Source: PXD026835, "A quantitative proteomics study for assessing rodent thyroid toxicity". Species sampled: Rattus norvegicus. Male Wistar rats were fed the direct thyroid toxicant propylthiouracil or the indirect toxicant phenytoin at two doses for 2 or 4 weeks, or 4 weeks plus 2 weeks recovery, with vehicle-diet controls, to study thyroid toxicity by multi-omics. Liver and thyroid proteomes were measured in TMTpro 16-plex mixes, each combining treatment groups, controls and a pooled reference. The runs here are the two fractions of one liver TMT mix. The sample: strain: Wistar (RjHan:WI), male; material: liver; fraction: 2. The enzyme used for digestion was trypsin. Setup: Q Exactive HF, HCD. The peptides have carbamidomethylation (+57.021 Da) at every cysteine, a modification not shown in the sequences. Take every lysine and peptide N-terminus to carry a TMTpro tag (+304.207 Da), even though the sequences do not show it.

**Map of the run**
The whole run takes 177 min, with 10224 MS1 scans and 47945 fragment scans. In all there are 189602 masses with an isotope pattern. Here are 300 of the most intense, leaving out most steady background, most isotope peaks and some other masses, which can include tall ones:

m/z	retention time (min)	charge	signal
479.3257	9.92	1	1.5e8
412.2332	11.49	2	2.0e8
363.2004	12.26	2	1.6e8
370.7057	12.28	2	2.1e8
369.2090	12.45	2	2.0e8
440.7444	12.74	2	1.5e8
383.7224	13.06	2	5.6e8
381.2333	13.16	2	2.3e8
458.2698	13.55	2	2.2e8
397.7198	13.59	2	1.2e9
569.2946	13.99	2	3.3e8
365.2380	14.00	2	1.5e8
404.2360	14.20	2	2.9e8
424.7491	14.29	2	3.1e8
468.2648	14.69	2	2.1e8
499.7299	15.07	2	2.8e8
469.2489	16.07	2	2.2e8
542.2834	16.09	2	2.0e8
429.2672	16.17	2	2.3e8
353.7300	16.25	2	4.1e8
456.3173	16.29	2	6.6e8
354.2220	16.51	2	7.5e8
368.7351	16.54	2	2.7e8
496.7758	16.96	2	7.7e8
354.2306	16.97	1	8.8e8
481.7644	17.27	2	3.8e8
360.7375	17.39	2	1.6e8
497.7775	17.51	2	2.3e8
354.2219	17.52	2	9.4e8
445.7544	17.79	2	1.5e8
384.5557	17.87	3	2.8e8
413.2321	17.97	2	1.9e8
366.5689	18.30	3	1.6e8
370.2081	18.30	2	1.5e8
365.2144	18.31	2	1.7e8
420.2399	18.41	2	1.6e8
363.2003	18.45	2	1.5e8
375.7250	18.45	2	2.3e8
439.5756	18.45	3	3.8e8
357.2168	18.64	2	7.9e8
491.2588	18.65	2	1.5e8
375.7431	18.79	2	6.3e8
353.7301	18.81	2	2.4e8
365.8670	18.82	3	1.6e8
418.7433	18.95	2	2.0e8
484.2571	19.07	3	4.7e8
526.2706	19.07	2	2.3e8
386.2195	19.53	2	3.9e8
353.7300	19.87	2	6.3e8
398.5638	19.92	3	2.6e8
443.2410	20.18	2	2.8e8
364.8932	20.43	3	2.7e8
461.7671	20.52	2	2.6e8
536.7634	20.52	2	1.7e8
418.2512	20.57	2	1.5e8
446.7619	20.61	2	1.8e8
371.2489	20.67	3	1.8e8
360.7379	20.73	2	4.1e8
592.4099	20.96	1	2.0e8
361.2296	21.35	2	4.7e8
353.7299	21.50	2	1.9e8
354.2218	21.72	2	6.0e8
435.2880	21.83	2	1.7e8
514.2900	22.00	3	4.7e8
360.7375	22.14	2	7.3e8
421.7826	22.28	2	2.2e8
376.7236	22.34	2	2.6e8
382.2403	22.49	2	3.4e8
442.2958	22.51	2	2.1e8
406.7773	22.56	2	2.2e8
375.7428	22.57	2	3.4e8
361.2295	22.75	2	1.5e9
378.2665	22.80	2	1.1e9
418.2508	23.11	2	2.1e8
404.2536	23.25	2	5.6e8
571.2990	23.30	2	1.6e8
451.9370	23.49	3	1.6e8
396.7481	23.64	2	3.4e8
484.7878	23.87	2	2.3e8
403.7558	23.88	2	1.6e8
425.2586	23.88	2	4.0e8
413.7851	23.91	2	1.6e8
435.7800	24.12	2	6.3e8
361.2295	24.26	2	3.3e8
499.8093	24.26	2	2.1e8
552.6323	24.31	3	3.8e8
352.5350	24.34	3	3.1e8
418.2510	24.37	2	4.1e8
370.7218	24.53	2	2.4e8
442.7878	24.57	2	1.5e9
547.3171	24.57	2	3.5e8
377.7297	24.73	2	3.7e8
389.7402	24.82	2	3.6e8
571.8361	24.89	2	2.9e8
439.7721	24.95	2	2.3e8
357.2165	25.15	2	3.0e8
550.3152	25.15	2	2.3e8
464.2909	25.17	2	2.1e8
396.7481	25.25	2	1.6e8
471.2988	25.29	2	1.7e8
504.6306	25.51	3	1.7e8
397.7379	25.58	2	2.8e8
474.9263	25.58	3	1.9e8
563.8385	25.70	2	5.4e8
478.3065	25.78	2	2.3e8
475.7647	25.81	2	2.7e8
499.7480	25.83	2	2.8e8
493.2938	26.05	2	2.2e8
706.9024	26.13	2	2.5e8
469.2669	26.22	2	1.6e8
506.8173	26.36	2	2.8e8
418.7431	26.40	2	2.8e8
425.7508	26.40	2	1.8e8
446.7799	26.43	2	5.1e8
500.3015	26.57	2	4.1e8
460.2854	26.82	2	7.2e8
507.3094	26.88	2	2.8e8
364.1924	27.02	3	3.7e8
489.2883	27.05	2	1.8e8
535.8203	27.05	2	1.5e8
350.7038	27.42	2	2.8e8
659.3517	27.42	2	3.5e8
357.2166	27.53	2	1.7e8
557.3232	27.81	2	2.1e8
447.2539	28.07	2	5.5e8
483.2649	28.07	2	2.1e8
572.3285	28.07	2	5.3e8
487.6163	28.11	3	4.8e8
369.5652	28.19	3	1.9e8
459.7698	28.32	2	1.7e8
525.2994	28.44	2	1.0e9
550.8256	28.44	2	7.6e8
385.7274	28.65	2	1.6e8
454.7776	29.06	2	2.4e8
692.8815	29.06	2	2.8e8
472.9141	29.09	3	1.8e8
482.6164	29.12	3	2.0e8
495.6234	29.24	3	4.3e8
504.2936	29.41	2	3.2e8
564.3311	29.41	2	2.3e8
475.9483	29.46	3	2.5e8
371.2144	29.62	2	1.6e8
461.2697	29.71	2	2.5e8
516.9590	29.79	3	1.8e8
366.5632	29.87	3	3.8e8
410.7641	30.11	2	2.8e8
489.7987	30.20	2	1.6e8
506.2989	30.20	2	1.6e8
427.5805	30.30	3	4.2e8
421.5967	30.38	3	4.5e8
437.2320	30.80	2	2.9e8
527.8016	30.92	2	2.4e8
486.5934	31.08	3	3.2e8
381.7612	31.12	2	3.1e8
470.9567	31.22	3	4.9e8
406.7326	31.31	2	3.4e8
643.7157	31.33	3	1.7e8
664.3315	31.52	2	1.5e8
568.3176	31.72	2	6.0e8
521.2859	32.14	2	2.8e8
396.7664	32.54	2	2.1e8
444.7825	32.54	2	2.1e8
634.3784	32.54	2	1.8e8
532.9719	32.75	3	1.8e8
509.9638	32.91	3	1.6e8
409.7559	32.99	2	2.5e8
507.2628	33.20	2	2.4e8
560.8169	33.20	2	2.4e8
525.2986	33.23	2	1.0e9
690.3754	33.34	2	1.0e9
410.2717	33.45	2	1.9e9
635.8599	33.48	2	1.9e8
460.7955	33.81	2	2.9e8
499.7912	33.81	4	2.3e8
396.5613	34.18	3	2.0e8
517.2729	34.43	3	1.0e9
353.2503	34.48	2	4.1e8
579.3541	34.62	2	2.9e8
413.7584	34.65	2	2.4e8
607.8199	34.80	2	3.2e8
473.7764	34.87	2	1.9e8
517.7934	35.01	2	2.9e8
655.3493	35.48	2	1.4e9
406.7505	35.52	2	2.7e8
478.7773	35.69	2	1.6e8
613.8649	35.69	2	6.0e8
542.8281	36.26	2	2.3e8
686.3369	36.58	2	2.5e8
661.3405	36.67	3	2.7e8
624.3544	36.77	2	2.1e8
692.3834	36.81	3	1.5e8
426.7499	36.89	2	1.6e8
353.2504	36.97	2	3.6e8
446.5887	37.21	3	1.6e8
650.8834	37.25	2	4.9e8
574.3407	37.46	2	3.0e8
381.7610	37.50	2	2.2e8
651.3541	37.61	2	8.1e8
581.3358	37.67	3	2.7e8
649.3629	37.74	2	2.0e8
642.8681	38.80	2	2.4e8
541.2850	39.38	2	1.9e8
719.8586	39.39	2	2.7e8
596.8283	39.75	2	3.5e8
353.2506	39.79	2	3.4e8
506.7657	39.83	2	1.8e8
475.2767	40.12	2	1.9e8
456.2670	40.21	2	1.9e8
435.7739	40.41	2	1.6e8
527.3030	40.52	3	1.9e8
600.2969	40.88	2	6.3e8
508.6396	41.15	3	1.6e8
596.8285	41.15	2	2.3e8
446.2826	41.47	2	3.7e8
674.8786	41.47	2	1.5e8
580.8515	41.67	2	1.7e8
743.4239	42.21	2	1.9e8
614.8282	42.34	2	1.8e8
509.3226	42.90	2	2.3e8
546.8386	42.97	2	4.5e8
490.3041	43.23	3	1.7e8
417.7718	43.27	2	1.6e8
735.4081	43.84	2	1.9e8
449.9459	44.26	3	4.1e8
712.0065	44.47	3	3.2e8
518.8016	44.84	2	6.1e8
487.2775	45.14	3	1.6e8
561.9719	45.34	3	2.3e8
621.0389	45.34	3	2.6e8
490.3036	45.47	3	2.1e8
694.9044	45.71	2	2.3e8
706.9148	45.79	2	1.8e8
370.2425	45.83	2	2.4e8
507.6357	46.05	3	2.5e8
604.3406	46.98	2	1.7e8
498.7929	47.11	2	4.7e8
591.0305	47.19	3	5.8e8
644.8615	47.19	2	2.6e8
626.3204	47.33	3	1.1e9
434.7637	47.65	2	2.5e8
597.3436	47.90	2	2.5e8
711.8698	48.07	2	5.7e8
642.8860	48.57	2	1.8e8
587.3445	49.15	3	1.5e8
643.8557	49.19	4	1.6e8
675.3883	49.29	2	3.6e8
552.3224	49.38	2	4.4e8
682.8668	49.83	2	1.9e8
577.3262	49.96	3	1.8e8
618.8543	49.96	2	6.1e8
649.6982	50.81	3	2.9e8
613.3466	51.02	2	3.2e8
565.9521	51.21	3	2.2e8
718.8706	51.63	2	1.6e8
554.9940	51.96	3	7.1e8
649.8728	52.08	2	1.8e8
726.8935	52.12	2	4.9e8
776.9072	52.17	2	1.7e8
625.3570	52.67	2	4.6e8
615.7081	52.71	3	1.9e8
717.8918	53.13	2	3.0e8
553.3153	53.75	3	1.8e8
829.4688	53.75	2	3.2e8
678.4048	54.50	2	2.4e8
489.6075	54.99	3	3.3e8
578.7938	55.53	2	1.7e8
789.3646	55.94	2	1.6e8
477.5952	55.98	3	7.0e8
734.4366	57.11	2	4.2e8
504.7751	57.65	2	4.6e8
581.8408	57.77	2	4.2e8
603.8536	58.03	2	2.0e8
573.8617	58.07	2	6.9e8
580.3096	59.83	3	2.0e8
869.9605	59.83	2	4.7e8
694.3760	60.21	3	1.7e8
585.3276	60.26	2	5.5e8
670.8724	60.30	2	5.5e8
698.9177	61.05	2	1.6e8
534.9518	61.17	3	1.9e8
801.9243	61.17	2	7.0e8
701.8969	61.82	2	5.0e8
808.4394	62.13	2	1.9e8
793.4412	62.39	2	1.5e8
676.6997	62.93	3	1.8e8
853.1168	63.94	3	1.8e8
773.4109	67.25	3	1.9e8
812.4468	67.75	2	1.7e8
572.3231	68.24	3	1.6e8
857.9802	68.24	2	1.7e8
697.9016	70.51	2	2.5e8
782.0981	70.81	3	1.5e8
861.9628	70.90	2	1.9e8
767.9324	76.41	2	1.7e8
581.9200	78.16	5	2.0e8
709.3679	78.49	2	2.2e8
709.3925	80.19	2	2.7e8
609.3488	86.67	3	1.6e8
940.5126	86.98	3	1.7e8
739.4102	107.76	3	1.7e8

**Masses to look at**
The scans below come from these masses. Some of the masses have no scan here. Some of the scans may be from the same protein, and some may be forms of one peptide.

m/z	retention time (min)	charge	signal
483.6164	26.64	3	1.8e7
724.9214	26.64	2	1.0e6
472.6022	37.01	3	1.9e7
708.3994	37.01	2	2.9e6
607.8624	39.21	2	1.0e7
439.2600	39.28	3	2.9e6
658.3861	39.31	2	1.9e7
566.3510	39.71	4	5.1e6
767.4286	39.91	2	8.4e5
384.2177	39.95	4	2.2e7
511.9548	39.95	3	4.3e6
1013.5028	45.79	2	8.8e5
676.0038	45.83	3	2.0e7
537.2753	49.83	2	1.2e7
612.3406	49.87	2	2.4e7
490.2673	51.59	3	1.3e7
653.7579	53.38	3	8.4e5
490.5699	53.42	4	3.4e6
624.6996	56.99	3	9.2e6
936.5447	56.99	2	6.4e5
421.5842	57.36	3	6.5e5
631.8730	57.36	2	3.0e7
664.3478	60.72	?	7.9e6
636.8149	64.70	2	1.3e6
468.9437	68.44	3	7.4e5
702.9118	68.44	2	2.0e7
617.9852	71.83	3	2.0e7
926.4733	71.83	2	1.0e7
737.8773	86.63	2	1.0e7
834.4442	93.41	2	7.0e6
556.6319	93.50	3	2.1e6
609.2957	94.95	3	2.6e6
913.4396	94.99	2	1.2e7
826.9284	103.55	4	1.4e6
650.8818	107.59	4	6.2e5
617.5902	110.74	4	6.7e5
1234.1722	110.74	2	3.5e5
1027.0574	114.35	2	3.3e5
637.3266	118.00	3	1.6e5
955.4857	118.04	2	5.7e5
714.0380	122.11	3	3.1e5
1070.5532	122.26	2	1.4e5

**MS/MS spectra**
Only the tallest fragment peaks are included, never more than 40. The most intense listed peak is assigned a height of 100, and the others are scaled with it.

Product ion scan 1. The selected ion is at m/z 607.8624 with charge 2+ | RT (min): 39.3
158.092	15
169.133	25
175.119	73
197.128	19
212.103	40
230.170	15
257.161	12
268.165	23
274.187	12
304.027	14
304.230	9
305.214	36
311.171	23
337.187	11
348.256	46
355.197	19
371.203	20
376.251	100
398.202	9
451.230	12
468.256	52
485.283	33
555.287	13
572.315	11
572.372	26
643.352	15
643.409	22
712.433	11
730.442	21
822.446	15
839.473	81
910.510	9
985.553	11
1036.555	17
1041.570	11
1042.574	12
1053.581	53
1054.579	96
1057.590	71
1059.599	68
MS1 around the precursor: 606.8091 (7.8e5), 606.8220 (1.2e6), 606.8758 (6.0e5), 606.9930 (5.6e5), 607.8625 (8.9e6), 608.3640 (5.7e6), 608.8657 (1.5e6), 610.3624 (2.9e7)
Candidates:
1) APVASPNVR, probability 0.99
From: Pyruvate carboxylase, mitochondrial (Pc, P52873)
Ion assignments:
  158.092 y1-NH3
  169.133 internal-PV-CO
  175.119 y1
  197.128 internal-PV
  212.103 internal-PN
  257.161 y2-NH3
  268.165 internal-PVA
  274.187 y2
  305.214 tag ion
  311.171 internal-PNV
  348.256 a1
  355.197 internal-PVAS
  371.203 y3-NH3
  376.251 b1
  398.202 internal-SPNV
  468.256 y4-NH3
  485.283 y4
  555.287 y5-NH3
  572.315 y5
  572.372 b3
  643.352 y6
  643.409 b4
  712.433 b5-H2O
  730.442 b5
  822.446 y8-NH3
  839.473 y8

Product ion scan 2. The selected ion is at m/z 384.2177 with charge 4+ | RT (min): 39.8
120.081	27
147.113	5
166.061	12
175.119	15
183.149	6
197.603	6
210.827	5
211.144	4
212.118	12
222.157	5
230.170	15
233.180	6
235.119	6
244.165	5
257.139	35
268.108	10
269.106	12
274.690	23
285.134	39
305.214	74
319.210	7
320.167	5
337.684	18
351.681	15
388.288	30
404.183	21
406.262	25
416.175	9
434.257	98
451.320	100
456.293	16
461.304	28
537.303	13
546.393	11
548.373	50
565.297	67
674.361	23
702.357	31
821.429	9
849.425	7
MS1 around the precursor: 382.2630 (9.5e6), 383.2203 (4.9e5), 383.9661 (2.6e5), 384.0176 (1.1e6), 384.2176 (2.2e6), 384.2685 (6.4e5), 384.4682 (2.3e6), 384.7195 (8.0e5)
Candidates:
1) EMHFHPK, probability 0.99
From: Pyruvate carboxylase, mitochondrial (Pc, P52873)
Ion assignments:
  120.081 imm. F
  235.119 internal-HP
  257.139 internal-HF-CO
  269.106 internal-MH
  274.690 y2 2+
  285.134 internal-HF
  305.214 tag ion
  351.681 b3 2+
  406.262 a1
  416.175 internal-MHF
  434.257 b1
  451.320 y1
  537.303 a2
  548.373 y2
  565.297 b2
  674.361 a3
  702.357 b3
  821.429 a4
  849.425 b4

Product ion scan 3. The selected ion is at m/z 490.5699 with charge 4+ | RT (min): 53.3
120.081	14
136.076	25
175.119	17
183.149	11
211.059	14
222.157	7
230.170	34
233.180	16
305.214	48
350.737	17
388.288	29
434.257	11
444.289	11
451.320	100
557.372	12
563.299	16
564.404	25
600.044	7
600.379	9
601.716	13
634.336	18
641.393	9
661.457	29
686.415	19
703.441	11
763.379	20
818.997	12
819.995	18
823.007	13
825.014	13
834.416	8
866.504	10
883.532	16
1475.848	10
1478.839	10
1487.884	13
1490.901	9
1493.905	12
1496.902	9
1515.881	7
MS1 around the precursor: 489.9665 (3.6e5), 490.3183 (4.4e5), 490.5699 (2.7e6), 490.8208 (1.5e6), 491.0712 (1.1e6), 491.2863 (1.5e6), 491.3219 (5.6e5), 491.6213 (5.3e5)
Candidates:
1) RLEYKPIK, probability 0.99
From: Pyruvate carboxylase, mitochondrial (Pc, P52873)
Ion assignments:
  136.076 imm. Y
  305.214 tag ion
  451.320 y1
  557.372 b2-NH3
  564.404 y2
  641.393 b5-NH3 2+
  661.457 y3
  686.415 b3-NH3
  703.441 b3
  866.504 b4

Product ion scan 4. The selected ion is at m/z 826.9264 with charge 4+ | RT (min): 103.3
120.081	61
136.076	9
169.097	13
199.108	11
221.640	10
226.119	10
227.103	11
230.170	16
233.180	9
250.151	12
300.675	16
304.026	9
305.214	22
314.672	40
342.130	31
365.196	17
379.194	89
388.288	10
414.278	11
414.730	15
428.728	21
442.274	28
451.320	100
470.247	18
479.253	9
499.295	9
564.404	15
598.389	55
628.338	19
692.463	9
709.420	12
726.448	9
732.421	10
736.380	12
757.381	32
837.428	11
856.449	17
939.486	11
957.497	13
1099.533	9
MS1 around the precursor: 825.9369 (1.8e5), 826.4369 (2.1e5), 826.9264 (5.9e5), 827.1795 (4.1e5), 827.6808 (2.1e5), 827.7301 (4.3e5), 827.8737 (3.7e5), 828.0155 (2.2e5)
Candidates:
1) HGEEVTPEDVLSAAM[Oxidation]YPDVFAQFK, probability 0.90
From: Pyruvate carboxylase, mitochondrial (Pc, P52873)
Ion assignments:
  120.081 imm. F
  136.076 imm. Y
  199.108 internal-TP
  221.640 b1 2+
  227.103 internal-PE
  250.151 b2 2+
  305.214 tag ion
  314.672 b3 2+
  342.130 internal-PED
  379.194 b4 2+
  414.278 a1
  428.728 b5 2+
  442.274 b1
  451.320 y1
  470.247 b6-H2O 2+
  479.253 b6 2+
  499.295 b2
  598.389 y2
  628.338 b3
  709.420 y3-NH3
  726.448 y3
  757.381 b4
  856.449 b5
  939.486 b6-H2O
  957.497 b6

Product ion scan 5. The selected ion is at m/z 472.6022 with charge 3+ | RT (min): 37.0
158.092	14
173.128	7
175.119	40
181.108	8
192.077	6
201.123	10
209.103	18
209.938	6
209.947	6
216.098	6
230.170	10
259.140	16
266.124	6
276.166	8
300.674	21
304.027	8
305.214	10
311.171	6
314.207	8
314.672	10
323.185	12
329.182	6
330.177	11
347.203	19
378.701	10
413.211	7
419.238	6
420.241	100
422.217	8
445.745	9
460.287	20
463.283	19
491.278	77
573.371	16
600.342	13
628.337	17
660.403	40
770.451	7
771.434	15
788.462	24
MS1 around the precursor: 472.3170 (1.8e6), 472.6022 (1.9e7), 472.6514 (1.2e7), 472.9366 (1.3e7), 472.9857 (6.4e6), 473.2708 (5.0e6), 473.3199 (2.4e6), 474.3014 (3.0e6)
Candidates:
1) DAHQSLLATR, probability 0.99
From: Pyruvate carboxylase, mitochondrial (Pc, P52873)
Ion assignments:
  158.092 y1-NH3
  173.128 internal-SL-CO
  175.119 y1
  181.108 internal-AH-CO
  201.123 internal-SL
  209.103 internal-AH
  216.098 internal-QS
  259.140 y2-NH3
  266.124 internal-HQ
  276.166 y2
  305.214 tag ion
  311.171 internal-QSL-H2O
  314.207 internal-SLL
  314.672 b3 2+
  329.182 internal-QSL
  330.177 y3-NH3
  347.203 y3
  378.701 b4 2+
  413.211 b5-H2O 2+
  420.241 b1
  422.217 b5 2+
  460.287 y4
  463.283 a2
  491.278 b2
  573.371 y5
  600.342 a3
  628.337 b3
  660.403 y6
  770.451 y7-H2O
  771.434 y7-NH3
  788.462 y7

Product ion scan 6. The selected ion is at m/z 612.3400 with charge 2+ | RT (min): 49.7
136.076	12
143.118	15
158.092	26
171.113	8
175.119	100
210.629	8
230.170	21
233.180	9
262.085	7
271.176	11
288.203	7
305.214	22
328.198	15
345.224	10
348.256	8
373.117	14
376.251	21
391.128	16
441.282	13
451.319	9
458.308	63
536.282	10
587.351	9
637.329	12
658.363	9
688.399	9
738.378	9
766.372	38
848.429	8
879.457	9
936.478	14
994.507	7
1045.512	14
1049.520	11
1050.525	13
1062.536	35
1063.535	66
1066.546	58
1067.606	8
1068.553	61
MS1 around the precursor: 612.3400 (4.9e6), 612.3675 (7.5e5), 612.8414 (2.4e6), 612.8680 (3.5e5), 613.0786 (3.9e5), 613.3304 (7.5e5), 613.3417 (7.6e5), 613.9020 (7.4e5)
Candidates:
1) ACTELGIR, probability 0.99
From: Pyruvate carboxylase, mitochondrial (Pc, P52873)
Ion assignments:
  143.118 internal-LG-CO
  158.092 y1-NH3
  171.113 internal-LG
  175.119 y1
  262.085 internal-CT
  271.176 y2-NH3
  288.203 y2
  305.214 tag ion
  328.198 y3-NH3
  345.224 y3
  348.256 a1
  373.117 internal-CTE-H2O
  376.251 b1
  391.128 internal-CTE
  441.282 y4-NH3
  458.308 y4
  536.282 b2
  587.351 y5
  637.329 b3
  688.399 y6
  738.378 a4
  766.372 b4
  848.429 y7
  879.457 b5
  936.478 b6

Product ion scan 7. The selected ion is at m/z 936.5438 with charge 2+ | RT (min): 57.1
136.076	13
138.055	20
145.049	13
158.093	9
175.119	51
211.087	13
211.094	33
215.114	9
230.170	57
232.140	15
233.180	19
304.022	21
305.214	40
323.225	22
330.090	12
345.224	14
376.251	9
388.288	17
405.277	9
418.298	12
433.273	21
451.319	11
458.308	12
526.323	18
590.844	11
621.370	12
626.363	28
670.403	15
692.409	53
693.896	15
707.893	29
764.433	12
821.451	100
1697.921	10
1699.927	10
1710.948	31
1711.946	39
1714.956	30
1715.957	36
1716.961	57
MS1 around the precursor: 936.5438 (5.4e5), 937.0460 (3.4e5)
Candidates:
1) QKADEAYLIGR, probability 0.99
From: Pyruvate carboxylase, mitochondrial (Pc, P52873)
Ion assignments:
  136.076 imm. Y
  158.093 y1-NH3
  175.119 y1
  215.114 y2-NH3
  232.140 y2
  305.214 tag ion
  345.224 y3
  405.277 a1
  433.273 b1
  458.308 y4
  590.844 b5 2+
  621.370 y5
  626.363 b6 2+
  692.409 y6
  707.893 b7 2+
  764.433 b8 2+
  821.451 y7

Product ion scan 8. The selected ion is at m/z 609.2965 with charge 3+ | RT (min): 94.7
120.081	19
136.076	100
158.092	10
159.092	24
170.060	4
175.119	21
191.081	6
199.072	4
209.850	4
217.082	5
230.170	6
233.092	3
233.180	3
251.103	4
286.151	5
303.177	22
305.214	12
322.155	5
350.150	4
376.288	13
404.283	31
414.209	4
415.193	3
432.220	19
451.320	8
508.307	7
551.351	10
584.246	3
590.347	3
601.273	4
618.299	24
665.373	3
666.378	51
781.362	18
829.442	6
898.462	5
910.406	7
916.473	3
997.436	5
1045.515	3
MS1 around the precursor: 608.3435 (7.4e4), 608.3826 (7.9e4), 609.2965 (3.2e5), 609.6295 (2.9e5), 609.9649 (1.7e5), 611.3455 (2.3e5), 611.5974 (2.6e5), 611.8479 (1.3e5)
Candidates:
1) VFDYSEYWEGAR, probability 0.99
From: Pyruvate carboxylase, mitochondrial (Pc, P52873)
Ion assignments:
  120.081 imm. F
  136.076 imm. Y
  158.092 y1-NH3
  159.092 imm. W
  175.119 y1
  199.072 internal-SE-H2O
  217.082 internal-SE
  233.092 internal-YS-H2O
  251.103 internal-YS
  286.151 y3-NH3
  303.177 y3
  305.214 tag ion
  322.155 internal-YW-CO
  350.150 internal-YW
  376.288 a1
  404.283 b1
  414.209 y4-H2O
  415.193 y4-NH3
  432.220 y4
  551.351 b2
  601.273 y5-NH3
  618.299 y5
  666.378 b3
  781.362 y6
  829.442 b4
  898.462 b5-H2O
  910.406 y7
  916.473 b5
  997.436 y8
  1045.515 b6

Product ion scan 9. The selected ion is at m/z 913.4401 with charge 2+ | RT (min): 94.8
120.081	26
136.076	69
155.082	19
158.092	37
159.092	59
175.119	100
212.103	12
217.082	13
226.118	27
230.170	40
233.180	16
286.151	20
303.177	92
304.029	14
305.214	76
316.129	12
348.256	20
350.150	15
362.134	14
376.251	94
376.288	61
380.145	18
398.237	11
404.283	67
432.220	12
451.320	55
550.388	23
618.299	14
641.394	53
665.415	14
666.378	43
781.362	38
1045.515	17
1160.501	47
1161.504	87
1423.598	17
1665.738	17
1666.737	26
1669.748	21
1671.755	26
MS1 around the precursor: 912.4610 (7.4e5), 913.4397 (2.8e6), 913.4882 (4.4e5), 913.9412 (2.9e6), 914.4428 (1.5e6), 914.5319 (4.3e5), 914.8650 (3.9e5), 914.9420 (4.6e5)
The same neutral mass as scan 8, in a different charge state and at about the same time. The peaks in common include scan 8's b1, b3, b6, y1, y3, y4, y5 and y6.
Candidates:
1) VFDYSEYWEGAR, probability 0.99
From: Pyruvate carboxylase, mitochondrial (Pc, P52873)
Ion assignments:
  120.081 imm. F
  136.076 imm. Y
  158.092 y1-NH3
  159.092 imm. W
  175.119 y1
  217.082 internal-SE
  286.151 y3-NH3
  303.177 y3
  305.214 tag ion
  316.129 internal-WE
  350.150 internal-YW
  362.134 internal-YSE-H2O
  376.288 a1
  380.145 internal-YSE
  404.283 b1
  432.220 y4
  618.299 y5
  666.378 b3
  781.362 y6
  1045.515 b6
  1160.501 y9

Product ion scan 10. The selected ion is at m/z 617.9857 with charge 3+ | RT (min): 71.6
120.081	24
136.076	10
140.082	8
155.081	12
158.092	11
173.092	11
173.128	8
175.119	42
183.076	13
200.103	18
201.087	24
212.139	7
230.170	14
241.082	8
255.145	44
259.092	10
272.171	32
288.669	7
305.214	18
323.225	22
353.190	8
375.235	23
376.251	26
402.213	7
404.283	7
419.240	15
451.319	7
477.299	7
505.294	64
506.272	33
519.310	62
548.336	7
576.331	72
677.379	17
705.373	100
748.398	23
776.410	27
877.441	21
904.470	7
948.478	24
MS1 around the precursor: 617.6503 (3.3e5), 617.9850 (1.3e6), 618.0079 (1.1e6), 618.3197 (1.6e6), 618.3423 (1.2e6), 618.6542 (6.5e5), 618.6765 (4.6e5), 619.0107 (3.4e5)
Candidates:
1) AEAEAQAEELSFPR, probability 0.99
From: Pyruvate carboxylase, mitochondrial (Pc, P52873)
Ion assignments:
  120.081 imm. F
  158.092 y1-NH3
  173.092 internal-EA-CO
  175.119 y1
  183.076 internal-EA-H2O
  200.103 internal-AQ
  201.087 internal-EA
  241.082 internal-EE-H2O
  255.145 y2-NH3
  259.092 internal-EE
  272.171 y2
  305.214 tag ion
  376.251 b1
  402.213 y3-NH3
  419.240 y3
  477.299 a2
  505.294 b2
  506.272 y4
  548.336 a3
  576.331 b3
  677.379 a4
  705.373 b4
  748.398 y6
  776.410 b5
  877.441 y7
  904.470 b6
  948.478 y8

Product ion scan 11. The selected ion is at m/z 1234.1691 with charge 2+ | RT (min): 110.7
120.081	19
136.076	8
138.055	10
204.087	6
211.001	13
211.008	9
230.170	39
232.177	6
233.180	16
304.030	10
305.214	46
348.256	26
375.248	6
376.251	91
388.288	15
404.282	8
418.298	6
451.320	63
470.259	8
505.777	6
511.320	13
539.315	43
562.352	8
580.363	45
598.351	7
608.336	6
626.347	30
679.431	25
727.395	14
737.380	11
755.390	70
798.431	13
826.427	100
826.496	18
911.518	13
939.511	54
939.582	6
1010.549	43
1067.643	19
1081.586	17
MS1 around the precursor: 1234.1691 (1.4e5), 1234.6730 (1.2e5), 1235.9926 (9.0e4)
Candidates:
1) AYSEALAAFGN[Deamidated]GALFVEK, probability 0.95
From: Pyruvate carboxylase, mitochondrial (Pc, P52873)
Ion assignments:
  120.081 imm. F
  136.076 imm. Y
  305.214 tag ion
  348.256 a1
  376.251 b1
  451.320 y1
  511.320 a2
  539.315 b2
  562.352 y2-H2O
  580.363 y2
  598.351 a3
  608.336 b3-H2O
  626.347 b3
  679.431 y3
  727.395 a4
  737.380 b4-H2O
  755.390 b4
  798.431 a5
  826.427 b5
  826.496 y4
  911.518 a6
  939.511 b6
  939.582 y5
  1010.549 b7
  1067.643 y7
  1081.586 b8

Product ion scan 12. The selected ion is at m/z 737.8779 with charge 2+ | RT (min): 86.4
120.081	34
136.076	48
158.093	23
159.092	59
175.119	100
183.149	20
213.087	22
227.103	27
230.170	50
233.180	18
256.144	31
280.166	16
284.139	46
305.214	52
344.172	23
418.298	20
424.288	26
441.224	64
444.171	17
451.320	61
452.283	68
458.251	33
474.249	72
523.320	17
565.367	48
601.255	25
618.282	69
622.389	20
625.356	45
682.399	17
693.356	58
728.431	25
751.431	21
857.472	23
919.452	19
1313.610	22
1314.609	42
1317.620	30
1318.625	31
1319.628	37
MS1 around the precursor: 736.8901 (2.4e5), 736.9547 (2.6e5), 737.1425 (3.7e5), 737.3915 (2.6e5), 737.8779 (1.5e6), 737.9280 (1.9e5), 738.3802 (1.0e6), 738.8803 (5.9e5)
Candidates:
1) FLYECPWR, probability 0.99
From: Pyruvate carboxylase, mitochondrial (Pc, P52873)
Ion assignments:
  120.081 imm. F
  136.076 imm. Y
  158.093 y1-NH3
  159.092 imm. W
  175.119 y1
  256.144 internal-PW-CO
  284.139 internal-PW
  305.214 tag ion
  344.172 y2-NH3
  424.288 a1
  441.224 y3-NH3
  444.171 internal-CPW
  452.283 b1
  458.251 y3
  565.367 b2
  601.255 y4-NH3
  618.282 y4
  728.431 b3
  857.472 b4

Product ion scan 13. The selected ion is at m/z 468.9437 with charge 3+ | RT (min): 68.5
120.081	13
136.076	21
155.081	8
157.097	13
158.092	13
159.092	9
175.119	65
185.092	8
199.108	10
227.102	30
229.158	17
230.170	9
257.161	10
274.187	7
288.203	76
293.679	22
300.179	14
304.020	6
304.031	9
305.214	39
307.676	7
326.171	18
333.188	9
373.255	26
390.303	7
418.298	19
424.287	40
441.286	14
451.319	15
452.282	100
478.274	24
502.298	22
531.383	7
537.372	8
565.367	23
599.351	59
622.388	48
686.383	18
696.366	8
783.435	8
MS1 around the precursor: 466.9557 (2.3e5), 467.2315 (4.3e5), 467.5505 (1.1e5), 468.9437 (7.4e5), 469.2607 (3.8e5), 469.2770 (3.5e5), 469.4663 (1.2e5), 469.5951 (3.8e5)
Candidates:
1) FIGPSPEVVR, probability 0.99
From: Pyruvate carboxylase, mitochondrial (Pc, P52873)
Ion assignments:
  120.081 imm. F
  155.081 internal-GP
  157.097 internal-PS-CO
  158.092 y1-NH3
  175.119 y1
  185.092 internal-PS
  199.108 internal-PE-CO
  227.102 internal-PE
  257.161 y2-NH3
  274.187 y2
  300.179 y5 2+
  305.214 tag ion
  326.171 internal-PEV
  373.255 y3
  424.287 a1
  452.282 b1
  502.298 y4
  537.372 a2
  565.367 b2
  599.351 y5
  622.388 b3
  686.383 y6
  783.435 y7

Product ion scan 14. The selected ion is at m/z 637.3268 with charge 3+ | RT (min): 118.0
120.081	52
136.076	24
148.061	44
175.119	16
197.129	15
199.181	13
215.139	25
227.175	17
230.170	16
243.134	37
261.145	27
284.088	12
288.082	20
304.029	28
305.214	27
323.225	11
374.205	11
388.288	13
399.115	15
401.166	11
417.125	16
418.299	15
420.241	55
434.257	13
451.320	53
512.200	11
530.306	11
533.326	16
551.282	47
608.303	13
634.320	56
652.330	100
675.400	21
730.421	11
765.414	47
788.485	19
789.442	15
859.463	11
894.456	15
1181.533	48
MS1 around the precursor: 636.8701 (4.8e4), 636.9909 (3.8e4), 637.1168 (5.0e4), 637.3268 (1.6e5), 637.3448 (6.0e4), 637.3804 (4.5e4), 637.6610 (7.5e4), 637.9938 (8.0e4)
Candidates:
1) DMTLEGDDLILEIE, probability 0.99
From: Pyruvate carboxylase, mitochondrial (Pc, P52873)
Ion assignments:
  148.061 y1
  197.129 internal-TL-H2O
  199.181 internal-LI-CO
  215.139 internal-TL
  227.175 internal-LI
  243.134 y2-H2O
  261.145 y2
  288.082 internal-GDD
  305.214 tag ion
  401.166 internal-GDDL
  417.125 internal-EGDD
  420.241 b1
  551.282 b2
  634.320 b3-H2O
  652.330 b3
  765.414 b4
  894.456 b5
  1181.533 b8

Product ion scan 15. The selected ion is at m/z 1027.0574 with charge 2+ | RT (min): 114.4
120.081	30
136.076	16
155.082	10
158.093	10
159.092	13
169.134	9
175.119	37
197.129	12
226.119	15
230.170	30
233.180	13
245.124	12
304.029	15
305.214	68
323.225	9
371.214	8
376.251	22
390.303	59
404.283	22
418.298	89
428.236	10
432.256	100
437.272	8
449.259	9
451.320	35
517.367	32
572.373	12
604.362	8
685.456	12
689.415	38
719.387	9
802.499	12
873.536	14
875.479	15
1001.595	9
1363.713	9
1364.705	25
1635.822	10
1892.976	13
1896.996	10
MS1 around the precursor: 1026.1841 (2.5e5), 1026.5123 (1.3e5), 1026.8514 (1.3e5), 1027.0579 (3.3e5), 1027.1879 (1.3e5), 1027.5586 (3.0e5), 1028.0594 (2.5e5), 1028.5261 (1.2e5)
Candidates:
1) IVGDLAQFMVQN[Deamidated]GLSR, probability 0.98
From: Pyruvate carboxylase, mitochondrial (Pc, P52873)
Ion assignments:
  120.081 imm. F
  158.093 y1-NH3
  175.119 y1
  245.124 y2-NH3
  305.214 tag ion
  390.303 a1
  418.298 b1
  432.256 y4
  517.367 b2
  689.415 b4
  802.499 b5
  873.536 b6
  1001.595 b7
  1364.705 y12
  1635.822 y15

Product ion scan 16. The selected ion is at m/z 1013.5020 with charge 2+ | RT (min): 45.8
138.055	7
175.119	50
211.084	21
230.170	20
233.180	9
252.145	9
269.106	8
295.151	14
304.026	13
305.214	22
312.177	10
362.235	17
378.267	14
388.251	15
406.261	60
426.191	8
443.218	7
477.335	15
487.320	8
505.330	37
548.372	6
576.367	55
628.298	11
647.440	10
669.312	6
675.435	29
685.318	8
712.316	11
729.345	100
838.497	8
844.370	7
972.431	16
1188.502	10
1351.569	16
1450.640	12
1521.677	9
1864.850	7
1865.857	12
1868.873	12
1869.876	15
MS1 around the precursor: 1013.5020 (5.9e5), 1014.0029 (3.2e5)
Candidates:
1) TVAVYSEQDTGQMHR, probability 0.99
From: Pyruvate carboxylase, mitochondrial (Pc, P52873)
Ion assignments:
  175.119 y1
  269.106 internal-MH
  295.151 y2-NH3
  305.214 tag ion
  312.177 y2
  378.267 a1
  406.261 b1
  426.191 y3-NH3
  443.218 y3
  477.335 a2
  487.320 b2-H2O
  505.330 b2
  548.372 a3
  576.367 b3
  628.298 y5
  647.440 a4
  675.435 b4
  712.316 y6-NH3
  729.345 y6
  838.497 b5
  844.370 y7
  972.431 y8
  1188.502 y10
  1351.569 y11
  1450.640 y12
  1521.677 y13

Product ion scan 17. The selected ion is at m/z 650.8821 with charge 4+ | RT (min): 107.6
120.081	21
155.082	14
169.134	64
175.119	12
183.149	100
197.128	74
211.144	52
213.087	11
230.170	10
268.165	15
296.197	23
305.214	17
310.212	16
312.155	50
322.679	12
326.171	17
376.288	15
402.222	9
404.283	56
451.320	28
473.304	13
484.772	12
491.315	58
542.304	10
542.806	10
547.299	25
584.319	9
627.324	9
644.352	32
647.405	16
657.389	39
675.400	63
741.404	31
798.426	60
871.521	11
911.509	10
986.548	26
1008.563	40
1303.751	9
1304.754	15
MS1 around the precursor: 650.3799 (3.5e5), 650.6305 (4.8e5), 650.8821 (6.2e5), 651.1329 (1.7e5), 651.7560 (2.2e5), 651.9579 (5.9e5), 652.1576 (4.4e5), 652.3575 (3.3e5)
Candidates:
1) VSPSPVDPIVPVVPIGPPPAGFR with an M+2 precursor, probability 0.99
From: Pyruvate carboxylase, mitochondrial (Pc, P52873)
Ion assignments:
  120.081 imm. F
  155.082 internal-GP
  169.134 internal-PV-CO
  175.119 y1
  183.149 internal-PI-CO
  197.128 internal-PV
  211.144 internal-PI
  213.087 internal-DP
  268.165 internal-PIG
  296.197 internal-VPV
  305.214 tag ion
  310.212 internal-PIV
  312.155 internal-PVD
  322.679 y6 2+
  326.171 internal-DPI
  376.288 a1
  404.283 b1
  473.304 b2-H2O
  491.315 b2
  547.299 y5
  627.324 y6-NH3
  644.352 y6
  647.405 a4
  657.389 b4-H2O
  675.400 b4
  741.404 y7
  798.426 y8
  871.521 b6
  911.509 y9
  986.548 b7
  1008.563 y10
  1303.751 y13
  1304.754 y13 isotope

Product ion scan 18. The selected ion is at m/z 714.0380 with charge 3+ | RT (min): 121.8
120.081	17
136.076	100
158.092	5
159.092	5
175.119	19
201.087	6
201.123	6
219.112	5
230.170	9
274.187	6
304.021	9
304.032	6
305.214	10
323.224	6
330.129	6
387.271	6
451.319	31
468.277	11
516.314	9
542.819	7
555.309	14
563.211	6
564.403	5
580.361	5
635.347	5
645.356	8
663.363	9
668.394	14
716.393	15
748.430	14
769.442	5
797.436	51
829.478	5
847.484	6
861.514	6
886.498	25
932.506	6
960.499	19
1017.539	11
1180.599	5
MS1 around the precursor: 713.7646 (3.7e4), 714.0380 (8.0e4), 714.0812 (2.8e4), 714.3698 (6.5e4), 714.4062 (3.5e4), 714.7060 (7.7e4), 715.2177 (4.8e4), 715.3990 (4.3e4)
Candidates:
1) YSLEYYMGLAEELVR, probability 0.99
From: Pyruvate carboxylase, mitochondrial (Pc, P52873)
Ion assignments:
  136.076 imm. Y
  158.092 y1-NH3
  175.119 y1
  201.087 internal-AE
  201.123 internal-SL
  274.187 y2
  305.214 tag ion
  330.129 internal-AEE
  387.271 y3
  468.277 b1
  516.314 y4
  555.309 b2
  645.356 y5
  668.394 b3
  716.393 y6
  769.442 a4
  797.436 b4
  829.478 y7
  886.498 y8
  932.506 a5
  960.499 b5
  1017.539 y9
  1180.599 y10

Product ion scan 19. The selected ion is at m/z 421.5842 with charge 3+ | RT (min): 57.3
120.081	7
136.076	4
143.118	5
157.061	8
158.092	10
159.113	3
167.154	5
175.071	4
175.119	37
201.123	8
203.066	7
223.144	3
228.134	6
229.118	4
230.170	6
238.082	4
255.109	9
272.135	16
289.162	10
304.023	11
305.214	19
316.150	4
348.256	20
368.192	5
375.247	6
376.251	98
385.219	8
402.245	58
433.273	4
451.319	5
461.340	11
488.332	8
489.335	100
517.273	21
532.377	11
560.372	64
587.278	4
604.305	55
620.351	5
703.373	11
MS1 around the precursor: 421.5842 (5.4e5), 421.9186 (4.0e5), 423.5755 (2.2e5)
Candidates:
1) ALAVSDLNR, probability 0.99
From: Pyruvate carboxylase, mitochondrial (Pc, P52873)
Ion assignments:
  158.092 y1-NH3
  175.071 internal-SD-CO
  175.119 y1
  201.123 internal-DL-CO
  203.066 internal-SD
  228.134 internal-LN
  229.118 internal-DL
  272.135 y2-NH3
  289.162 y2
  305.214 tag ion
  316.150 internal-SDL
  348.256 a1
  376.251 b1
  385.219 y3-NH3
  402.245 y3
  461.340 a2
  489.335 b2
  517.273 y4
  532.377 a3
  560.372 b3
  587.278 y5-NH3
  604.305 y5
  703.373 y6

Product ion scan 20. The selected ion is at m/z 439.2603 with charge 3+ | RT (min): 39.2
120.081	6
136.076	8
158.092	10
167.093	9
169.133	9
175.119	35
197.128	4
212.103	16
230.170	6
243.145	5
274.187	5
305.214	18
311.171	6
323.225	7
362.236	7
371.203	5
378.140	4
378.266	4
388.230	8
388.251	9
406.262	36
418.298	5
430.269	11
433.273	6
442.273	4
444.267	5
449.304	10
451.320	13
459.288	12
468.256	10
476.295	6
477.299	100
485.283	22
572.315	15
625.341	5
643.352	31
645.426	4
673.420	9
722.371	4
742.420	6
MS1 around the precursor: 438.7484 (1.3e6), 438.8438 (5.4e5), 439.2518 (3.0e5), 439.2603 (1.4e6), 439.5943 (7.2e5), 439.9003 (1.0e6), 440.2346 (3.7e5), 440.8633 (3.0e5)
Relative to scan 1, this peptide measures about 101.05 Da heavier. Recurring here: that scan's y1, y2, y4, y5 and y6. Shifted by that mass: that scan's b1 to 477.299 (b2 here), b3 to 673.420 (b4 here).
Candidates:
1) TAPVASPNVR, probability 0.99
From: Pyruvate carboxylase, mitochondrial (Pc, P52873)
Ion assignments:
  158.092 y1-NH3
  169.133 internal-PV-CO
  175.119 y1
  197.128 internal-PV
  212.103 internal-PN
  243.145 y4 2+
  274.187 y2
  305.214 tag ion
  311.171 internal-PNV
  371.203 y3-NH3
  378.266 a1
  388.230 y3
  406.262 b1
  449.304 a2
  459.288 b2-H2O
  468.256 y4-NH3
  477.299 b2
  485.283 y4
  572.315 y5
  625.341 y6-H2O
  643.352 y6
  645.426 a4
  673.420 b4
  742.420 y7

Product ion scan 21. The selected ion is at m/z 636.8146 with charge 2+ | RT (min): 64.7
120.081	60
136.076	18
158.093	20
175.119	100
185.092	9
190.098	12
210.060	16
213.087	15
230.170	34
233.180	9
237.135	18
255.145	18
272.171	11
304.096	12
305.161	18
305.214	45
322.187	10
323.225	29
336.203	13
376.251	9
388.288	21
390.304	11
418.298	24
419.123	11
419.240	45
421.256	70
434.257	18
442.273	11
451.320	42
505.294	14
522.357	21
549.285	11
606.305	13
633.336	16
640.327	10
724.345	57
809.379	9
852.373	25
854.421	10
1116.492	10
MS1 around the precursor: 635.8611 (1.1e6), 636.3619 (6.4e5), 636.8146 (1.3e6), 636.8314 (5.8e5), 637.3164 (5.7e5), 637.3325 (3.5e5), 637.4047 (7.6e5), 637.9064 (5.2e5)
Candidates:
1) EN[Deamidated]GMDVFR, probability 0.99
From: Pyruvate carboxylase, mitochondrial (Pc, P52873)
Ion assignments:
  120.081 imm. F
  158.093 y1-NH3
  175.119 y1
  304.096 internal-N[Deamidated]GM
  305.161 y2-NH3
  305.214 tag ion
  322.187 y2
  419.123 internal-N[Deamidated]GMD
  421.256 y3
  434.257 b1
  549.285 b2
  606.305 b3
  724.345 y6
  852.373 b5

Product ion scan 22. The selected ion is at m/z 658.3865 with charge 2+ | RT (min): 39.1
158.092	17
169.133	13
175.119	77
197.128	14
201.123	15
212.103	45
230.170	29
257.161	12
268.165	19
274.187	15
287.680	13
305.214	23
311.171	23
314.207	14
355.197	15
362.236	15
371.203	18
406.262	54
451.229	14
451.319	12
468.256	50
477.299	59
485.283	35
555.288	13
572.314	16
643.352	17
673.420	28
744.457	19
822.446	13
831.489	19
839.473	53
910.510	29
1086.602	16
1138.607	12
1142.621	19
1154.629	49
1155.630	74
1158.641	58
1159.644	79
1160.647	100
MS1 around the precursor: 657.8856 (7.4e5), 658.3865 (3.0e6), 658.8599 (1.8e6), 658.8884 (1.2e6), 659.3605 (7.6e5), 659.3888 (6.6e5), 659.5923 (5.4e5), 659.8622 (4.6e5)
The same neutral mass as scan 20, at another charge and at about the same time. The peaks in common include that scan's b1, b2, b4, y1, y2, y4, y5 and y6.
Candidates:
1) TAPVASPNVR, probability 0.99
From: Pyruvate carboxylase, mitochondrial (Pc, P52873)
Ion assignments:
  158.092 y1-NH3
  169.133 internal-PV-CO
  175.119 y1
  197.128 internal-PV
  212.103 internal-PN
  257.161 y2-NH3
  268.165 internal-APV
  274.187 y2
  305.214 tag ion
  311.171 internal-PNV
  355.197 internal-PVAS
  371.203 y3-NH3
  406.262 b1
  468.256 y4-NH3
  477.299 b2
  485.283 y4
  555.288 y5-NH3
  572.314 y5
  643.352 y6
  673.420 b4
  744.457 b5
  822.446 y8-NH3
  831.489 b6
  839.473 y8
  910.510 y9

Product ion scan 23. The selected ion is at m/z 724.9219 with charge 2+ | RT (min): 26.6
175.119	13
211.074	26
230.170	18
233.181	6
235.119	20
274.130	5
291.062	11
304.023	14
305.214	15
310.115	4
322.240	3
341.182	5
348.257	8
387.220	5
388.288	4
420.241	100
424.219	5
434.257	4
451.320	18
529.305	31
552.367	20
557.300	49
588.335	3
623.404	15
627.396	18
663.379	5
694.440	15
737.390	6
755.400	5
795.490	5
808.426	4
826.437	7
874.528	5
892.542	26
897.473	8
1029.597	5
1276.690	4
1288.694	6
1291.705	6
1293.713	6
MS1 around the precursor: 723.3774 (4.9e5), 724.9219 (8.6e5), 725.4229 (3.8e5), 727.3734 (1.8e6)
Candidates:
1) DHPTAATK, probability 0.99
From: Pyruvate carboxylase, mitochondrial (Pc, P52873)
Ion assignments:
  235.119 internal-HP
  305.214 tag ion
  341.182 internal-PTAA
  420.241 b1
  451.320 y1
  529.305 a2
  552.367 y2
  557.300 b2
  623.404 y3
  694.440 y4
  737.390 b4-H2O
  755.400 b4
  795.490 y5
  808.426 b5-H2O
  826.437 b5
  874.528 y6-H2O
  892.542 y6
  897.473 b6
  1029.597 y7

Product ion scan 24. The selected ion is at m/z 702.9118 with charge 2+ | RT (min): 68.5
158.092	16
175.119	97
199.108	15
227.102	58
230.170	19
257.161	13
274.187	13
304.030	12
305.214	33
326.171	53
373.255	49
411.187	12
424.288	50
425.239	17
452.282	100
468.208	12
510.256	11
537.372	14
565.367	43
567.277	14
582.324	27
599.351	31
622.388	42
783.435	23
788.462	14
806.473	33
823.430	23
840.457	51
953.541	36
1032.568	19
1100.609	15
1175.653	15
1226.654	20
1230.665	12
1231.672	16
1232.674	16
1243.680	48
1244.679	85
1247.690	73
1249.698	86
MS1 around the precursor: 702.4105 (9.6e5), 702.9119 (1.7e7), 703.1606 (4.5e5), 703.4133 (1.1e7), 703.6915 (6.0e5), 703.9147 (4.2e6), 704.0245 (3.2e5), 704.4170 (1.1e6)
The same neutral mass as scan 13, at another charge and at about the same time. Recurring here: that scan's b1, b2, b3, y1, y2, y3, y5 and y7.
Candidates:
1) FIGPSPEVVR, probability 0.99
From: Pyruvate carboxylase, mitochondrial (Pc, P52873)
Ion assignments:
  158.092 y1-NH3
  175.119 y1
  199.108 internal-PE-CO
  227.102 internal-PE
  257.161 y2-NH3
  274.187 y2
  305.214 tag ion
  326.171 internal-PEV
  373.255 y3
  411.187 internal-PSPE
  424.288 a1
  425.239 internal-PEVV
  452.282 b1
  510.256 internal-PSPEV
  537.372 a2
  565.367 b2
  582.324 y5-NH3
  599.351 y5
  622.388 b3
  783.435 y7
  788.462 b5-H2O
  806.473 b5
  823.430 y8-NH3
  840.457 y8
  953.541 y9
  1032.568 b7

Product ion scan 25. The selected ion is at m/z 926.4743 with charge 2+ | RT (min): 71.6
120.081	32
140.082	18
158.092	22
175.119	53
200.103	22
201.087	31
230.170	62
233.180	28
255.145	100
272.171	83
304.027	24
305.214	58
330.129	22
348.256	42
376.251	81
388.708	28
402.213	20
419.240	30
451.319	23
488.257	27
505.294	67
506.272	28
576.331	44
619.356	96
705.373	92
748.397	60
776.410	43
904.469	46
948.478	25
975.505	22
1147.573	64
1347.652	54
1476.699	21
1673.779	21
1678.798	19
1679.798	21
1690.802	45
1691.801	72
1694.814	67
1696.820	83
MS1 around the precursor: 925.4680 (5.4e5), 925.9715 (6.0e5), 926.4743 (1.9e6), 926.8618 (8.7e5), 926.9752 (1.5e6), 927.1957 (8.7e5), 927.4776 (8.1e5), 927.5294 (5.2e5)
The same neutral mass as scan 10, at another charge and at about the same time. Shared peaks include that scan's b5, b6, y1, y2, y3, y4, y6 and y8.
Candidates:
1) AEAEAQAEELSFPR, probability 0.99
From: Pyruvate carboxylase, mitochondrial (Pc, P52873)
Ion assignments:
  120.081 imm. F
  158.092 y1-NH3
  175.119 y1
  200.103 internal-AQ
  201.087 internal-EA
  255.145 y2-NH3
  272.171 y2
  305.214 tag ion
  330.129 internal-EAE
  348.256 a1
  376.251 b1
  402.213 y3-NH3
  419.240 y3
  488.257 y4-H2O
  505.294 b2
  506.272 y4
  576.331 b3
  619.356 y5
  705.373 b4
  748.397 y6
  776.410 b5
  904.469 b6
  948.478 y8
  975.505 b7
  1147.573 y10
  1347.652 y12
  1476.699 y13

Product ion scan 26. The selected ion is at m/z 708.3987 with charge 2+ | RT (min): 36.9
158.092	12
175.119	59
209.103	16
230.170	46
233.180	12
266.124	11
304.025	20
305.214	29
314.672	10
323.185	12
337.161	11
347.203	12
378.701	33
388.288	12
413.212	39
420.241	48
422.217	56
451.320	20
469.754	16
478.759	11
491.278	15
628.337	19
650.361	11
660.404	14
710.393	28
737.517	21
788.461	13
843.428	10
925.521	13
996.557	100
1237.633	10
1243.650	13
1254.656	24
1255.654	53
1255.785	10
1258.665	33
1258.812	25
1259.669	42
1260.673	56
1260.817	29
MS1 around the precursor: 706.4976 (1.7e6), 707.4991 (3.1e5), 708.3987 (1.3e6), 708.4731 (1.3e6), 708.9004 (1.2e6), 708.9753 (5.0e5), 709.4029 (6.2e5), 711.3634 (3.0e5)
The same neutral mass as scan 5, at another charge and at about the same time. Shared peaks include scan 5's b1, b2, b3, b5 2+, y1, y3, y6 and y7.
Candidates:
1) DAHQSLLATR, probability 0.99
From: Pyruvate carboxylase, mitochondrial (Pc, P52873)
Ion assignments:
  158.092 y1-NH3
  175.119 y1
  209.103 internal-AH
  266.124 internal-HQ
  305.214 tag ion
  337.161 internal-AHQ
  347.203 y3
  413.212 b5-H2O 2+
  420.241 b1
  422.217 b5 2+
  469.754 b6-H2O 2+
  478.759 b6 2+
  491.278 b2
  628.337 b3
  660.404 y6
  788.461 y7
  843.428 b5
  925.521 y8
  996.557 y9

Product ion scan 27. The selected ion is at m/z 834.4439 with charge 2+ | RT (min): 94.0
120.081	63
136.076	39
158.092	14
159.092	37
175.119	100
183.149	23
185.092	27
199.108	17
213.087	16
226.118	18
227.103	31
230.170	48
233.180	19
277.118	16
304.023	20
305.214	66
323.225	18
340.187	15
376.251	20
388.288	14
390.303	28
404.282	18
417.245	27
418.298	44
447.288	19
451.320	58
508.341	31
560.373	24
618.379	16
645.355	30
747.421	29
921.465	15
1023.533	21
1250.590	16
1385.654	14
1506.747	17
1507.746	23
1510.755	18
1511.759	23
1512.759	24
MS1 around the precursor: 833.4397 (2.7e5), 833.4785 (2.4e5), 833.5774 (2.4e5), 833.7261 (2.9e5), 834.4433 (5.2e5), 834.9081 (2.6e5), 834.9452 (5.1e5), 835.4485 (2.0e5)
Candidates:
1) IAEEFEVELER, probability 0.99
From: Pyruvate carboxylase, mitochondrial (Pc, P52873)
Ion assignments:
  120.081 imm. F
  158.092 y1-NH3
  175.119 y1
  305.214 tag ion
  390.303 a1
  417.245 y3
  418.298 b1
  618.379 b3
  645.355 y5
  747.421 b4
  921.465 y7
  1023.533 b6
  1250.590 y10

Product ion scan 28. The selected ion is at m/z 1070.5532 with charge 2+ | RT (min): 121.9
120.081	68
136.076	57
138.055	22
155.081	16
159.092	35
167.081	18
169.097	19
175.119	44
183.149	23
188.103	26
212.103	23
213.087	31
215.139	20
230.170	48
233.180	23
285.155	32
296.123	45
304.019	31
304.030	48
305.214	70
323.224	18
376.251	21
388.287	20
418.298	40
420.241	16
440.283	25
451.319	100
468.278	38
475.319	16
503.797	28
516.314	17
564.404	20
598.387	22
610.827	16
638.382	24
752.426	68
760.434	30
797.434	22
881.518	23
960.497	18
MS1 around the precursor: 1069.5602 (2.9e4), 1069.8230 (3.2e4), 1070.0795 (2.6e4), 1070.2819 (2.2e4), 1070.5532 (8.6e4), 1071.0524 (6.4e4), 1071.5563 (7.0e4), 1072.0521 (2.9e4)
The same neutral mass as scan 18, in a different charge state and at about the same time. Shared peaks include scan 18's b1, b4, b5, y1 and y4.
Candidates:
1) YSLEYYMGLAEELVR, probability 0.90
From: Pyruvate carboxylase, mitochondrial (Pc, P52873)
Ion assignments:
  136.076 imm. Y
  175.119 y1
  305.214 tag ion
  440.283 a1
  468.278 b1
  516.314 y4
  797.434 b4
  960.497 b5

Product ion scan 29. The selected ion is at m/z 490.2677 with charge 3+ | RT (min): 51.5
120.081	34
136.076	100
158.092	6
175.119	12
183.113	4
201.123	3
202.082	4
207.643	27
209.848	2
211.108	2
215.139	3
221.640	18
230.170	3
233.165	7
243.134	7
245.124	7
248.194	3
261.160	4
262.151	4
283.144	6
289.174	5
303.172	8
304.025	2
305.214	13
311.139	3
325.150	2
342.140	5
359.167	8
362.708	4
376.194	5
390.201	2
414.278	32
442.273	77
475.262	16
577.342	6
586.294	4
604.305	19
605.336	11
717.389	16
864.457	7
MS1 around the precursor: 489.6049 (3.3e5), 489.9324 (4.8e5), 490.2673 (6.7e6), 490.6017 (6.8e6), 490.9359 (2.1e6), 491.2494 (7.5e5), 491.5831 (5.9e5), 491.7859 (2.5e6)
Candidates:
1) HYFIEVNSR, probability 0.99
From: Pyruvate carboxylase, mitochondrial (Pc, P52873)
Ion assignments:
  120.081 imm. F
  136.076 imm. Y
  158.092 y1-NH3
  175.119 y1
  202.082 internal-NS
  215.139 internal-IE-CO
  221.640 b1 2+
  233.165 internal-FI-CO
  243.134 internal-IE
  245.124 y2-NH3
  261.160 internal-FI
  262.151 y2
  283.144 internal-YF-CO
  303.172 b2 2+
  305.214 tag ion
  311.139 internal-YF
  359.167 y3-NH3
  376.194 y3
  390.201 internal-FIE
  414.278 a1
  442.273 b1
  475.262 y4
  577.342 a2
  586.294 y5-H2O
  604.305 y5
  605.336 b2
  717.389 y6
  864.457 y7

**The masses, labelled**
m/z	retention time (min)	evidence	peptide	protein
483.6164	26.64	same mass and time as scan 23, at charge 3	DHPTAATK	Pc
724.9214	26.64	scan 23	DHPTAATK	Pc
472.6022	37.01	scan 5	DAHQSLLATR	Pc
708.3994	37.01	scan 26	DAHQSLLATR	Pc
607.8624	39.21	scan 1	APVASPNVR	Pc
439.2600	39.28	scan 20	TAPVASPNVR	Pc
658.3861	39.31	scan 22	TAPVASPNVR	Pc
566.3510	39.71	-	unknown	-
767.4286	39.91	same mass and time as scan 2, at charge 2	EMHFHPK	Pc
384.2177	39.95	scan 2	EMHFHPK	Pc
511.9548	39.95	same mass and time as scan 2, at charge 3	EMHFHPK	Pc
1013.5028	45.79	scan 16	TVAVYSEQDTGQMHR	Pc
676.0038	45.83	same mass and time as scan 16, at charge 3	TVAVYSEQDTGQMHR	Pc
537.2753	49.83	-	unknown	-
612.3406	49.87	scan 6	ACTELGIR	Pc
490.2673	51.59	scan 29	HYFIEVNSR	Pc
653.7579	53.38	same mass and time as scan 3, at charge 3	RLEYKPIK	Pc
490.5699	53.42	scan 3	RLEYKPIK	Pc
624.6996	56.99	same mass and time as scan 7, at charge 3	QKADEAYLIGR	Pc
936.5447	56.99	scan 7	QKADEAYLIGR	Pc
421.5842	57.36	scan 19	ALAVSDLNR	Pc
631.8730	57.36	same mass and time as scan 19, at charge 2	ALAVSDLNR	Pc
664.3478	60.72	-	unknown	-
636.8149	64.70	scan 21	EN[Deamidated]GMDVFR	Pc
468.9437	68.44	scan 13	FIGPSPEVVR	Pc
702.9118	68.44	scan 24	FIGPSPEVVR	Pc
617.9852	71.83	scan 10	AEAEAQAEELSFPR	Pc
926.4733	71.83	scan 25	AEAEAQAEELSFPR	Pc
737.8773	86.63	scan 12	FLYECPWR	Pc
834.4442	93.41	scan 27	IAEEFEVELER	Pc
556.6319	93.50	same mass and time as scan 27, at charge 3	IAEEFEVELER	Pc
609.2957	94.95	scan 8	VFDYSEYWEGAR	Pc
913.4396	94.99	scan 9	VFDYSEYWEGAR	Pc
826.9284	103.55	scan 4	HGEEVTPEDVLSAAM[Oxidation]YPDVFAQFK	Pc
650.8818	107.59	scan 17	VSPSPVDPIVPVVPIGPPPAGFR with an M+2 precursor	Pc
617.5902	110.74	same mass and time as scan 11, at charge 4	AYSEALAAFGN[Deamidated]GALFVEK	Pc
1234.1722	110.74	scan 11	AYSEALAAFGN[Deamidated]GALFVEK	Pc
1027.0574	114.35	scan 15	IVGDLAQFMVQN[Deamidated]GLSR	Pc
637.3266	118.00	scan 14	DMTLEGDDLILEIE	Pc
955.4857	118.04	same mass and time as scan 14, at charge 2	DMTLEGDDLILEIE	Pc
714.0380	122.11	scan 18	YSLEYYMGLAEELVR	Pc
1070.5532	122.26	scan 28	YSLEYYMGLAEELVR	Pc

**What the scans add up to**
- Scans 1, 2, 3, 4, 5, 6, 7, 8, 9, 10, 11, 12, 13, 14, 15, 16, 17, 18, 19, 20, 21, 22, 23, 24, 25, 26, 27, 28 and 29: 23 peptides of Pyruvate carboxylase, mitochondrial (Pc, P52873). These scans cover residues 21-38, 55-88, 138-147, 220-237, 320-328, 435-442, 520-542, 572-581, 618-625, 668-675, 718-732, 831-842, 913-942, 998-1021, 1044-1054, 1062-1070, 1097-1103 and 1165-1178 of its 1178 residues.